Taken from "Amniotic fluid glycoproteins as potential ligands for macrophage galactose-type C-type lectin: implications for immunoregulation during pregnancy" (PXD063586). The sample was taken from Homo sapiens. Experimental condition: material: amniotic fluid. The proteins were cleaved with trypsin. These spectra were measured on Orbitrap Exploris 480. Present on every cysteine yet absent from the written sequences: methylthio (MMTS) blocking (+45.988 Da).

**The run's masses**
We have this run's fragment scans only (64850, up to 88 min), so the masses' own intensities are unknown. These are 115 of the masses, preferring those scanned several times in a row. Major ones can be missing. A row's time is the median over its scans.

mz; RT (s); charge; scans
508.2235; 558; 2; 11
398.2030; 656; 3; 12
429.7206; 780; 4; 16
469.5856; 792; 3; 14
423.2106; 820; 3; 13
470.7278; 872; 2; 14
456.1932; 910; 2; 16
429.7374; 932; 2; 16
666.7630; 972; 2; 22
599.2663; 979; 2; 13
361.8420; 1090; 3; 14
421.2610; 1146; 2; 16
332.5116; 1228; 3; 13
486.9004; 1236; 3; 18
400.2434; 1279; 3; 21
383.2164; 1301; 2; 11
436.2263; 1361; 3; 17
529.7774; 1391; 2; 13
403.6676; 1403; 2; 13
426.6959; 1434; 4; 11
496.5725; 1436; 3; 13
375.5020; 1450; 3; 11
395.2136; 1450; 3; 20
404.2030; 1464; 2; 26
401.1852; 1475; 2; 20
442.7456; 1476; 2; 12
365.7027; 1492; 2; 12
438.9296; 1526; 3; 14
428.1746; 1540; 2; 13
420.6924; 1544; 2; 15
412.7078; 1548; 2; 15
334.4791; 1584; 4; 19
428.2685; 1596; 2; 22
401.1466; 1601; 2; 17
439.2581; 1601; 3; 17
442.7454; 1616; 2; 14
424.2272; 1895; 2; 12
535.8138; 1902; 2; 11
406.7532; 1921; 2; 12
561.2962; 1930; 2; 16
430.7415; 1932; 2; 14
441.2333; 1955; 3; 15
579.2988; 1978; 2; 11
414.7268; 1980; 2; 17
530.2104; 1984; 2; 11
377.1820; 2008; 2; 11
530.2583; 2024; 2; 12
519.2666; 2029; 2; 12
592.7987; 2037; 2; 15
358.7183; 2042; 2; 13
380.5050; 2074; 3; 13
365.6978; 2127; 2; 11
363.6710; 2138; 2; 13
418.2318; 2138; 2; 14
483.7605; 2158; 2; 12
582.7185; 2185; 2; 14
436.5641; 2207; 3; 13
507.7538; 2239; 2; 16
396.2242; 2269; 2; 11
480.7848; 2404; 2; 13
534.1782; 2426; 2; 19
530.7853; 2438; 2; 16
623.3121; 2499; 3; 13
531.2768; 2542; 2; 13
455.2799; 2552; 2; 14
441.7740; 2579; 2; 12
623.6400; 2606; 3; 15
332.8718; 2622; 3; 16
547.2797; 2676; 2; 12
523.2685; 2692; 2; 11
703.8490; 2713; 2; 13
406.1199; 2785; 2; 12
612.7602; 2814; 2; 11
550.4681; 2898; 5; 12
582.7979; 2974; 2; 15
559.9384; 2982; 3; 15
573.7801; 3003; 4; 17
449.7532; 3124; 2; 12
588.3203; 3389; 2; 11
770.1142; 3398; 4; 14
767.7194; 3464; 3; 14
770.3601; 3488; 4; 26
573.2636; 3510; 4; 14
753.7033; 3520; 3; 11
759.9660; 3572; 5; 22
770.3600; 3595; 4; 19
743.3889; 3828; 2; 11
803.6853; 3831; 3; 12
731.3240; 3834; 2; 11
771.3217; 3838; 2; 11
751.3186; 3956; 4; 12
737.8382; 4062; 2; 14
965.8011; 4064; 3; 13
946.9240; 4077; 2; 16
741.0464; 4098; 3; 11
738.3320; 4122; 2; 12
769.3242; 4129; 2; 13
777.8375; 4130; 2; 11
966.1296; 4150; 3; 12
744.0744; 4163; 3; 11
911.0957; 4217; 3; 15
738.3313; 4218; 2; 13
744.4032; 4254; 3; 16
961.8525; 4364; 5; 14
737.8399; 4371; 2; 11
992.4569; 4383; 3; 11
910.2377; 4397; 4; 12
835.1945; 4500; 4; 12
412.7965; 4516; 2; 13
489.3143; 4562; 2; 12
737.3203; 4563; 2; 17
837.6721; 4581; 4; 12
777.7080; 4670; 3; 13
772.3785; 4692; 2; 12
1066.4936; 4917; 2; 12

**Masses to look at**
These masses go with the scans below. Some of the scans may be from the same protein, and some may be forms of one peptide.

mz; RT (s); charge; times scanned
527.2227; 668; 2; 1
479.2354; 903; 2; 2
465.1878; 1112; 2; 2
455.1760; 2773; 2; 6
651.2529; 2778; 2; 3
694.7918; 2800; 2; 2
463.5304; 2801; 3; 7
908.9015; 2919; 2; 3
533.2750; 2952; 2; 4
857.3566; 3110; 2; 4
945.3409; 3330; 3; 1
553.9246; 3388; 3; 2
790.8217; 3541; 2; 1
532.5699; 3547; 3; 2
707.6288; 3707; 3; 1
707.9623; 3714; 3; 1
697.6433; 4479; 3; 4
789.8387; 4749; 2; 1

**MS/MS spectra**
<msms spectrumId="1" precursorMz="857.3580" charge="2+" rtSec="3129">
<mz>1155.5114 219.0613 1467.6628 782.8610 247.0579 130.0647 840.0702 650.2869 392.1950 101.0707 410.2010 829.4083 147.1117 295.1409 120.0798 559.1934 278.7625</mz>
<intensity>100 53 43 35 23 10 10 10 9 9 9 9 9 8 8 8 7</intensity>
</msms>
Peptide matches: {"CPPSQPFFNEDQMK": "90%"}
From: Mucin-5B (MUC5B, Q9HC84)
Identified fragments: y1 147.1117; y5 650.2869; y9 1155.5114; y12 1467.6628; y13(2+) 782.8610; b2 247.0579; b5 559.1934; a2 219.0613; internal-PFF 392.1950; Q immonium 101.0707; F immonium 120.0798

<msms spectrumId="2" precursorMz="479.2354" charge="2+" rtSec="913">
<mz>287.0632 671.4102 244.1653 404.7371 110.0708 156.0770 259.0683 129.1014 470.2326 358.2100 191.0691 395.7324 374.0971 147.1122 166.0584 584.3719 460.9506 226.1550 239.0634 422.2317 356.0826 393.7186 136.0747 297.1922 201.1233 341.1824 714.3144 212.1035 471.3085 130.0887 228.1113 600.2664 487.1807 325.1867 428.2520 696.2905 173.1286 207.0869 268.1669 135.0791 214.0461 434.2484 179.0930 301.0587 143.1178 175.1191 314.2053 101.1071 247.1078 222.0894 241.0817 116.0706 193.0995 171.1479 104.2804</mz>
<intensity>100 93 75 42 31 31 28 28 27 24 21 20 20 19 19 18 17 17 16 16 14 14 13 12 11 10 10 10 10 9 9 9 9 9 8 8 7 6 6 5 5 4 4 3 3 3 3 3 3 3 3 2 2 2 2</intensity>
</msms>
Peptide matches: {"CHSIINPK": "99%"}
From: Mucin-5B (MUC5B, Q9HC84)
Identified fragments: y1 147.1122; y2 244.1653; y3 358.2100; y5 584.3719; y6 671.4102; y7(2+) 404.7371; b2 287.0632; b3 374.0971; b4 487.1807; b5 600.2664; b6 714.3144; y1-18 129.1014; y1-17 130.0887; y2-18 226.1550; y3-17 341.1824; y7-18(2+) 395.7324; b3-18 356.0826; b6-18 696.2905; a2 259.0683; precursor-18(2+) 470.2326; internal-SI-28 173.1286; internal-SI 201.1233; internal-NP 212.1035; internal-SII 314.2053; internal-INP 325.1867; internal-SIIN 428.2520; K immonium 101.1071; H immonium 110.0708

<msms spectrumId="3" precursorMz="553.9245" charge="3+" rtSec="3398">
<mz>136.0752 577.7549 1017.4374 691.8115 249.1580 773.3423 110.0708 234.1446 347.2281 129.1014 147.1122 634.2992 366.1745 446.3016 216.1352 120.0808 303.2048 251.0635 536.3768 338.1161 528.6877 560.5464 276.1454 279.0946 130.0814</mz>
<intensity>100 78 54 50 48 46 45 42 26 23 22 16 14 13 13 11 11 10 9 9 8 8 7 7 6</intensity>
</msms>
Peptide matches: {"LYDLHGDCSYVLSK as its M+1 isotope": "99%"}
From: Mucin-5B (MUC5B, Q9HC84)
Identified fragments: y1 147.1122; y2 234.1446; y3 347.2281; y4 446.3016; y9 1017.4374; y10(2+) 577.7549; y11(2+) 634.2992; y12(2+) 691.8115; y13(2+) 773.3423; y1-18 129.1014; y2-18 216.1352; a2 249.1580; H immonium 110.0708; Y immonium 136.0752

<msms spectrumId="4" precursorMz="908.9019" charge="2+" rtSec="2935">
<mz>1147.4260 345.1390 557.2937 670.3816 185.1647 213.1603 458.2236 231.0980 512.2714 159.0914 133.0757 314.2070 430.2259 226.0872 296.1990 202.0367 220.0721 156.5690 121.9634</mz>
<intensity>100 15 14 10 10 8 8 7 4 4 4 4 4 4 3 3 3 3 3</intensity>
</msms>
Peptide matches: {"IVTENIPCGTTGTTCSK": "90%"}
From: Mucin-5B (MUC5B, Q9HC84)
Identified fragments: y11 1147.4260; b2 213.1603; b3 314.2070; b5 557.2937; b6 670.3816; b3-18 296.1990; a2 185.1647; internal-TE 231.0980; internal-TEN 345.1390; internal-TENI 458.2236

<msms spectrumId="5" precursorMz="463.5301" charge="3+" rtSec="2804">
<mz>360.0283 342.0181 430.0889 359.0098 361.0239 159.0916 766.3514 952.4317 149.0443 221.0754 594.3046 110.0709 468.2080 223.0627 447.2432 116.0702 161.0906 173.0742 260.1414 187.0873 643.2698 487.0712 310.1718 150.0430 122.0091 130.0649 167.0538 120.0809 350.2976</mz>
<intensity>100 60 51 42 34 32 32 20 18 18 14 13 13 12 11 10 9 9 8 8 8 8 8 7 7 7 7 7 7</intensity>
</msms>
Peptide matches: {"VCSTWGDFHYK": "99%"}
From: Mucin-5B (MUC5B, Q9HC84)
Identified fragments: y4 594.3046; y6 766.3514; y7 952.4317; y7-17(2+) 468.2080; a2 221.0754; H immonium 110.0709; F immonium 120.0809; W immonium 159.0916

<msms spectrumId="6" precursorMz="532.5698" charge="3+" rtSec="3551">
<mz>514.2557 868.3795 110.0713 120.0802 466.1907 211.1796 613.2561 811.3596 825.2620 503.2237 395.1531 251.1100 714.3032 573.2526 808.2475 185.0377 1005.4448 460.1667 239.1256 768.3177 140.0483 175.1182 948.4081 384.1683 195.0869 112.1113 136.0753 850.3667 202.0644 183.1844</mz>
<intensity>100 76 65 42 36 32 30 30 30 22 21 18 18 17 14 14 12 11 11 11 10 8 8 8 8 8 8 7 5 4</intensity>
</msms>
Peptide matches: {"QCSILHGPTFAACR": "99%"}
From: Mucin-5B (MUC5B, Q9HC84)
Identified fragments: y1 175.1182; y3 395.1531; y4 466.1907; y5 613.2561; y6 714.3032; y7 811.3596; y8 868.3795; y9 1005.4448; y9(2+) 503.2237; y8-18 850.3667; b4-18 460.1667; b5-18 573.2526; b7-17 768.3177; b7-18(2+) 384.1683; internal-HG 195.0869; H immonium 110.0713; F immonium 120.0802

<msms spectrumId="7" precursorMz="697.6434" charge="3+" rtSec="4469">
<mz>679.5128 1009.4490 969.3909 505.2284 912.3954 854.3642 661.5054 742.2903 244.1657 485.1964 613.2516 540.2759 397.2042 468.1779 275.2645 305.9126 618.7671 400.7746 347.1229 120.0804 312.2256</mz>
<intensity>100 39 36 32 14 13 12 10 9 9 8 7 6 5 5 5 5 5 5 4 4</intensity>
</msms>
Peptide matches: {"NPSGHCLVDLPGLEGCYPK": "90%"}
From: Mucin-5B (MUC5B, Q9HC84)
Identified fragments: y2 244.1657; y5 613.2516; y6 742.2903; y8 912.3954; y9 1009.4490; y9(2+) 505.2284; b8 854.3642; b9 969.3909; b9(2+) 485.1964

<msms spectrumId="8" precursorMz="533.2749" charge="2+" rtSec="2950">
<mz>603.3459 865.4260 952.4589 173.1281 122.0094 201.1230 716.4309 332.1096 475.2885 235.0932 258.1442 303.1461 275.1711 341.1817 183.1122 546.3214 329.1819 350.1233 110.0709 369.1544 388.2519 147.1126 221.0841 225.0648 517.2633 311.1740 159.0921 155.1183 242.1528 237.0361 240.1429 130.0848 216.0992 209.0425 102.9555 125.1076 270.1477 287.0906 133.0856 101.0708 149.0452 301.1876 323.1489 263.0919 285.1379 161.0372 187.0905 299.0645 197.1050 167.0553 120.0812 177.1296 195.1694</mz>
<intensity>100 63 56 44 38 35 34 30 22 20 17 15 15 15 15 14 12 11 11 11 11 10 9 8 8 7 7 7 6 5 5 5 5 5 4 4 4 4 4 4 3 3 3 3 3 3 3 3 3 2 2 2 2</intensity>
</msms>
Peptide matches: {"LSCLGASLQK": "99%"}
From: Mucin-5B (MUC5B, Q9HC84)
Identified fragments: y1 147.1126; y2 275.1711; y3 388.2519; y4 475.2885; y5 546.3214; y6 603.3459; y7 716.4309; y8 865.4260; y9 952.4589; b2 201.1230; b3 350.1233; y1-17 130.0848; y2-17 258.1442; b2-18 183.1122; b3-18 332.1096; a2 173.1281; internal-SC-28 209.0425; internal-GAS 216.0992; internal-SC 237.0361; internal-SLQ 329.1819; Q immonium 101.0708

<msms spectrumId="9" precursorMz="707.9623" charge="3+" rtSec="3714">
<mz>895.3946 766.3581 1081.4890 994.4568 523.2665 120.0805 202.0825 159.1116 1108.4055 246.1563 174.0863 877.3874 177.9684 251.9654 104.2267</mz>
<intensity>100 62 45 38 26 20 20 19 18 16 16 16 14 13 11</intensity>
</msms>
Peptide matches: {"NSFEDPCSLSVENENYAR as its M+2 isotope": "90%"}
From: Mucin-5B (MUC5B, Q9HC84)
Identified fragments: y2 246.1563; y4 523.2665; y6 766.3581; y7 895.3946; y8 994.4568; y9 1081.4890; b2 202.0825; y7-18 877.3874; b10-18 1108.4055; a2 174.0863; F immonium 120.0805

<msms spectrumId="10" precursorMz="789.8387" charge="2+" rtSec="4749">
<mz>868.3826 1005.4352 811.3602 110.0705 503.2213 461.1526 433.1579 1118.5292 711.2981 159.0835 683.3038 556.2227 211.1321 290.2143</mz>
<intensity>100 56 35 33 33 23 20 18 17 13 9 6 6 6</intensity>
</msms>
Relative to scan 6, this peptide measures about 17.02 Da lighter. Recurring here: that scan's y7, y8, y9 and y9(2+).
Peptide matches: {"[-17.0265]-QCSILHGPTFAACR": "90%"}
From: Mucin-5B (MUC5B, Q9HC84)
Identified fragments: y7 811.3602; y8 868.3826; y9 1005.4352; y9(2+) 503.2213; y10 1118.5292; b4 461.1526; b6 711.2981; b5-18 556.2227; a4 433.1579; a6 683.3038; H immonium 110.0705

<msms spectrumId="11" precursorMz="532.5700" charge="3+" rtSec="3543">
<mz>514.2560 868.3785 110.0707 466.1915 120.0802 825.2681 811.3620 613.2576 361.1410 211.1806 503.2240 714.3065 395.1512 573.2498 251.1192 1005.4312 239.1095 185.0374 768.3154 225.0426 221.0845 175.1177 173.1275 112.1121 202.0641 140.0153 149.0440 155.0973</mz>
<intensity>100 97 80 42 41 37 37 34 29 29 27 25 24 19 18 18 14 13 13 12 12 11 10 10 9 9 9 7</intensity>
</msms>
Same precursor as scan 6 and at about the same time. Shared peaks include scan 6's y3, y4, y5, y6, y7, y8, y9 and y9(2+).
Peptide matches: {"QCSILHGPTFAACR": "99%"}
From: Mucin-5B (MUC5B, Q9HC84)
Identified fragments: y1 175.1177; y3 395.1512; y4 466.1915; y5 613.2576; y6 714.3065; y7 811.3620; y8 868.3785; y9 1005.4312; y9(2+) 503.2240; b5-18 573.2498; b7-17 768.3154; H immonium 110.0707; F immonium 120.0802

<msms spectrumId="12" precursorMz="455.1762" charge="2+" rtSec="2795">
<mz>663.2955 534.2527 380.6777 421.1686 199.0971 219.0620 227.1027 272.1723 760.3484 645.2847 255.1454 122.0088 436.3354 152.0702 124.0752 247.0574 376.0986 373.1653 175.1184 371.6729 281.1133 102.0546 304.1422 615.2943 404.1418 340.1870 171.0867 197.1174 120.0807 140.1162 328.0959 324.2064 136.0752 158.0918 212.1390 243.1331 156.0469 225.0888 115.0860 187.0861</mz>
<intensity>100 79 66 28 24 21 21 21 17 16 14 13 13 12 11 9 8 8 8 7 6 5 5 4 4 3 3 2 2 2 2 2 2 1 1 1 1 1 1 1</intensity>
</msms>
Peptide matches: {"CPELCPR": "99%"}
From: Mucin-5B (MUC5B, Q9HC84)
Identified fragments: y1 175.1184; y2 272.1723; y3 421.1686; y4 534.2527; y5 663.2955; y6 760.3484; y6(2+) 380.6777; b2 247.0574; b3 376.0986; y1-17 158.0918; y2-17 255.1454; y3-17 404.1418; y5-18 645.2847; y6-18(2+) 371.6729; a1 122.0088; a2 219.0620; internal-PE 227.1027; internal-EL 243.1331; internal-PEL 340.1870; E immonium 102.0546

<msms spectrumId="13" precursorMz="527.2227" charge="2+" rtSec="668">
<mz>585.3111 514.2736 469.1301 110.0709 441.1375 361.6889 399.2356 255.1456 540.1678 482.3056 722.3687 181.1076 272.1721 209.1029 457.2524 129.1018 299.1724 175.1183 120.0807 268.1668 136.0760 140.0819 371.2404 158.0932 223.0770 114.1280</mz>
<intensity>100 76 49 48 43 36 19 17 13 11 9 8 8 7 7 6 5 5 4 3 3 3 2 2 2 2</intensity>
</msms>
Peptide matches: {"[-17.0265]-QCAHAGGQPR": "99%"}
From: Mucin-5B (MUC5B, Q9HC84)
Identified fragments: y1 175.1183; y2 272.1721; y4 457.2524; y5 514.2736; y6 585.3111; y7 722.3687; y7(2+) 361.6889; b4 469.1301; b5 540.1678; y1-17 158.0932; y2-17 255.1456; a4 441.1375; internal-AH-28 181.1076; internal-AH 209.1029; H immonium 110.0709

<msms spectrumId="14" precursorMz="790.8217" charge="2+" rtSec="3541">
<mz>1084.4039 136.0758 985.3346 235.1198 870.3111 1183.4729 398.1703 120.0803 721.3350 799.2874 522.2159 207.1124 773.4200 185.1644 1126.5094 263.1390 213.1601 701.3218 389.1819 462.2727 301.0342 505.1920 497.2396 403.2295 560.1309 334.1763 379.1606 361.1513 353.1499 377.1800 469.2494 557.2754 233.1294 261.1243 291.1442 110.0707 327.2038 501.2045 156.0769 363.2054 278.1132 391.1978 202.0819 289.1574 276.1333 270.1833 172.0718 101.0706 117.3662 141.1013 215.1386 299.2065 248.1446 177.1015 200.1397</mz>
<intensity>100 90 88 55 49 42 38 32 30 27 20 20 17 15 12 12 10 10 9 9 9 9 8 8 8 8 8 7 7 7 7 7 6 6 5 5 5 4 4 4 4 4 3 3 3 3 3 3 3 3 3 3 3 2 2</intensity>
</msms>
Peptide matches: {"YAYVVDACQPTCR": "99%"}
From: Mucin-5B (MUC5B, Q9HC84)
Identified fragments: y4 522.2159; y7 870.3111; y8 985.3346; y9 1084.4039; y10 1183.4729; b3 398.1703; b4 497.2396; y4-17 505.1920; a2 207.1124; internal-YV 263.1390; internal-AYV 334.1763; Q immonium 101.0706; Y immonium 136.0758

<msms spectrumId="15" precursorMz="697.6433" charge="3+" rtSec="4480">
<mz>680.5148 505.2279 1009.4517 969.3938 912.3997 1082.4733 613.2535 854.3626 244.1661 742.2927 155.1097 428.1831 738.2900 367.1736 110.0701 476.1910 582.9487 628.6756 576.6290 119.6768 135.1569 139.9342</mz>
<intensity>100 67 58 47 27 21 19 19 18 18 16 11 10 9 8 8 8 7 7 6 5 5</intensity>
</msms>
The same precursor as scan 7 and at about the same time. Recurring here: scan 7's b8, b9, y2, y5, y6, y8, y9 and y9(2+).
Peptide matches: {"NPSGHCLVDLPGLEGCYPK": "90%"}
From: Mucin-5B (MUC5B, Q9HC84)
Identified fragments: y2 244.1661; y5 613.2535; y6 742.2927; y8 912.3997; y9 1009.4517; y9(2+) 505.2279; b8 854.3626; b9 969.3938; b10 1082.4733; b5-17 476.1910; H immonium 110.0701

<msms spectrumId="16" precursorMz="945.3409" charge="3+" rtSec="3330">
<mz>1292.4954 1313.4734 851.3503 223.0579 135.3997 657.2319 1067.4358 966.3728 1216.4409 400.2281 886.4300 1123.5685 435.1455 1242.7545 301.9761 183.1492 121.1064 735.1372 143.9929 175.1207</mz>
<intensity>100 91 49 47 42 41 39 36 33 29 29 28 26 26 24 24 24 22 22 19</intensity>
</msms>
Peptide matches: {"TCPLNMQHQECGSPCTDTCSNPQR": "90%"}
From: Mucin-5B (MUC5B, Q9HC84)
Identified fragments: y1 175.1207; y3 400.2281; y7 851.3503; y8 966.3728; y9 1067.4358; y10 1216.4409; y11 1313.4734; y11(2+) 657.2319; y22(2+) 1292.4954; a2 223.0579

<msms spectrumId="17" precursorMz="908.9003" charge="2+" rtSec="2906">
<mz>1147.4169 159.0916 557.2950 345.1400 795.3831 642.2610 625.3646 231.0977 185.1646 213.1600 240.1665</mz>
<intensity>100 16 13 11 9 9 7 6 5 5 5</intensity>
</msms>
Same precursor as scan 4 and at about the same time. The peaks in common include that scan's b2, b5 and y11.
Peptide matches: {"IVTENIPCGTTGTTCSK": "90%"}
From: Mucin-5B (MUC5B, Q9HC84)
Identified fragments: y6 642.2610; y11 1147.4169; b2 213.1600; b5 557.2950; a2 185.1646; internal-TE 231.0977; internal-TEN 345.1400

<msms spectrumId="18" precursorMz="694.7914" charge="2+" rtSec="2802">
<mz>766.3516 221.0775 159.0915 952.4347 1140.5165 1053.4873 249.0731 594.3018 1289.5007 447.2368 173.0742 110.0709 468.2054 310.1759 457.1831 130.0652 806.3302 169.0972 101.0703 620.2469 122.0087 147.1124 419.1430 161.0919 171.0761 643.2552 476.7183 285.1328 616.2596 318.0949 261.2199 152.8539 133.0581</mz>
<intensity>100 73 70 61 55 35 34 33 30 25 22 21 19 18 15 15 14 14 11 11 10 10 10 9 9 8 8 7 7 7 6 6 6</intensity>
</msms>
The same neutral mass as scan 5, at another charge and at about the same time. Recurring here: that scan's y4, y6 and y7.
Peptide matches: {"VCSTWGDFHYK": "99%"}
From: Mucin-5B (MUC5B, Q9HC84)
Identified fragments: y1 147.1124; y2 310.1759; y3 447.2368; y4 594.3018; y6 766.3516; y7 952.4347; y7(2+) 476.7183; y8 1053.4873; y9 1140.5165; y10 1289.5007; b2 249.0731; y7-17(2+) 468.2054; b3-18 318.0949; b4-18 419.1430; a2 221.0775; internal-FH 285.1328; internal-GDFH 457.1831; H immonium 110.0709; W immonium 159.0915

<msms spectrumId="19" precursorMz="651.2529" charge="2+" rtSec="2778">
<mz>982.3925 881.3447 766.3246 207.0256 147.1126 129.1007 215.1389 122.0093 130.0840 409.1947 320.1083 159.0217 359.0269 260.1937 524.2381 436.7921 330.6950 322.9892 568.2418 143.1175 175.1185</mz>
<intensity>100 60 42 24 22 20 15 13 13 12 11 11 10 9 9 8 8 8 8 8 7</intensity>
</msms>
Peptide matches: {"CGLTDNENCLK": "99%"}
From: Mucin-5B (MUC5B, Q9HC84)
Identified fragments: y1 147.1126; y2 260.1937; y3 409.1947; y6 766.3246; y7 881.3447; y8 982.3925; b2 207.0256; b3 320.1083; y1-18 129.1007; y1-17 130.0840; y10-17(2+) 568.2418; a1 122.0093; internal-LT 215.1389

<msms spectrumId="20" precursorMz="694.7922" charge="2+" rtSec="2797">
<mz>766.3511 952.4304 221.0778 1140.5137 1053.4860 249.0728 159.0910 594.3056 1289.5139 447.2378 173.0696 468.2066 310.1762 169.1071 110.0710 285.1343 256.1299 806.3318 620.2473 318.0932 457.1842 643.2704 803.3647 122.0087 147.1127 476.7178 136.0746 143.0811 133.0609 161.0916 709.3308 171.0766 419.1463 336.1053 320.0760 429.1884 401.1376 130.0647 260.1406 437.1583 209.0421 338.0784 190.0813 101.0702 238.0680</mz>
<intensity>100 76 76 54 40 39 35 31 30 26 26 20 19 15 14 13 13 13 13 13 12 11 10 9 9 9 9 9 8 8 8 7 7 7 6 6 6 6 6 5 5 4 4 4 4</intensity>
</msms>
Same neutral mass as scan 5, in a different charge state and at about the same time. Recurring here: scan 5's y4, y6 and y7.
Peptide matches: {"VCSTWGDFHYK": "99%"}
From: Mucin-5B (MUC5B, Q9HC84)
Identified fragments: y1 147.1127; y2 310.1762; y3 447.2378; y4 594.3056; y5 709.3308; y6 766.3511; y7 952.4304; y7(2+) 476.7178; y8 1053.4860; y9 1140.5137; y10 1289.5139; b2 249.0728; b3 336.1053; b4 437.1583; y7-17(2+) 468.2066; b3-18 318.0932; b4-18 419.1463; a2 221.0778; internal-FH 285.1343; internal-GDFH 457.1842; H immonium 110.0710; Y immonium 136.0746; W immonium 159.0910

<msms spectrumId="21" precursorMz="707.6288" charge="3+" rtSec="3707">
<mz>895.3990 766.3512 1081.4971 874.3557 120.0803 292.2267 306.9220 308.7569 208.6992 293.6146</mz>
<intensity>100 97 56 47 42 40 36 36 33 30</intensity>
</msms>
Peptide matches: {"NSFEDPCSLSVENENYAR as its M+1 isotope": "60%"}
From: Mucin-5B (MUC5B, Q9HC84), if the peptide is right
Identified fragments: y6 766.3512; y7 895.3990; y9 1081.4971; F immonium 120.0803

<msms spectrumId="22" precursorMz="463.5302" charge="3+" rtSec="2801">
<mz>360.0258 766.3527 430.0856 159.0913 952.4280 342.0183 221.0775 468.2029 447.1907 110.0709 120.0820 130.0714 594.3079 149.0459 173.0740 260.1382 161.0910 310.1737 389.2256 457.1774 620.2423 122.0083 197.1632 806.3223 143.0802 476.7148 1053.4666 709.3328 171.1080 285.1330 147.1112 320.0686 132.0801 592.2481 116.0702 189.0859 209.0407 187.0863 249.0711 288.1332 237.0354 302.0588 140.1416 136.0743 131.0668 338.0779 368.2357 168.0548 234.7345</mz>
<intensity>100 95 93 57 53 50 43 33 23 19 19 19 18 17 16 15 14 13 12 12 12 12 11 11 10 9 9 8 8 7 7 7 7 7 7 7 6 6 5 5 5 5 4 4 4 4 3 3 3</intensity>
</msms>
Same precursor as scan 5 and at about the same time. Shared peaks include scan 5's y4, y6 and y7.
Peptide matches: {"VCSTWGDFHYK": "99%"}
From: Mucin-5B (MUC5B, Q9HC84)
Identified fragments: y1 147.1112; y2 310.1737; y4 594.3079; y5 709.3328; y6 766.3527; y7 952.4280; y7(2+) 476.7148; y8 1053.4666; b2 249.0711; y7-17(2+) 468.2029; a2 221.0775; internal-ST-28 161.0910; internal-ST 189.0859; internal-CS-28 209.0407; internal-CS 237.0354; internal-TW-28 260.1382; internal-FH 285.1330; internal-TW 288.1332; internal-GDFH 457.1774; H immonium 110.0709; F immonium 120.0820; Y immonium 136.0743; W immonium 159.0913

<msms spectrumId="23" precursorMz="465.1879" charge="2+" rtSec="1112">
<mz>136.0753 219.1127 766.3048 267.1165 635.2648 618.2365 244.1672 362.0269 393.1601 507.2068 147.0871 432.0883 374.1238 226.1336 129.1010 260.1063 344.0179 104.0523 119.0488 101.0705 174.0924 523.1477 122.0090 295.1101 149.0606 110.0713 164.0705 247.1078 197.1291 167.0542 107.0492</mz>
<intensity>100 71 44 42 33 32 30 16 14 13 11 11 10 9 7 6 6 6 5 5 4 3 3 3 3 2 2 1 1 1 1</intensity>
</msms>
Peptide matches: {"YMQNCPK": "99%"}
From: Mucin-5B (MUC5B, Q9HC84)
Identified fragments: y2 244.1672; y3 393.1601; y4 507.2068; y5 635.2648; y6 766.3048; b2 295.1101; y1-18 129.1010; y5-17 618.2365; a2 267.1165; internal-MQ 260.1063; internal-MQNC 523.1477; Q immonium 101.0705; M immonium 104.0523; Y immonium 136.0753

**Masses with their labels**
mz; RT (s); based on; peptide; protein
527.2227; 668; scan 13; [-17.0265]-QCAHAGGQPR; MUC5B
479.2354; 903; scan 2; CHSIINPK; MUC5B
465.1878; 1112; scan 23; YMQNCPK; MUC5B
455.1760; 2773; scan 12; CPELCPR; MUC5B
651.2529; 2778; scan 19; CGLTDNENCLK; MUC5B
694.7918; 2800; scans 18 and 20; VCSTWGDFHYK; MUC5B
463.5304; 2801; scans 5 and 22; VCSTWGDFHYK; MUC5B
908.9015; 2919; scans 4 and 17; IVTENIPCGTTGTTCSK; MUC5B
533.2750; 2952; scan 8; LSCLGASLQK; MUC5B
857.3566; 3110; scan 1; CPPSQPFFNEDQMK; MUC5B
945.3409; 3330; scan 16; TCPLNMQHQECGSPCTDTCSNPQR; MUC5B
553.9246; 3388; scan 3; LYDLHGDCSYVLSK as its M+1 isotope; MUC5B
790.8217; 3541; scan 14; YAYVVDACQPTCR; MUC5B
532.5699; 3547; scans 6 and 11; QCSILHGPTFAACR; MUC5B
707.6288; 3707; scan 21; NSFEDPCSLSVENENYAR as its M+1 isotope (uncertain); MUC5B, if the peptide is right
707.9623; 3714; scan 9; NSFEDPCSLSVENENYAR as its M+2 isotope; MUC5B
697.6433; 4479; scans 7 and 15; NPSGHCLVDLPGLEGCYPK; MUC5B
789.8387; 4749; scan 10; [-17.0265]-QCSILHGPTFAACR; MUC5B

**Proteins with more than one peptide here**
- Scans 1, 2, 3, 4, 5, 6, 7, 8, 9, 10, 11, 12, 13, 14, 15, 16, 17, 18, 19, 20, 22 and 23: 15 peptides of Mucin-5B (MUC5B, Q9HC84). These scans cover residues 76-86, 308-317, 321-351, 440-453, 469-479, 602-619, 635-642, 691-697, 701-713, 781-790, 937-953, 1084-1097 and 1181-1213 of its 5762 residues. Scan 21 may belong here too.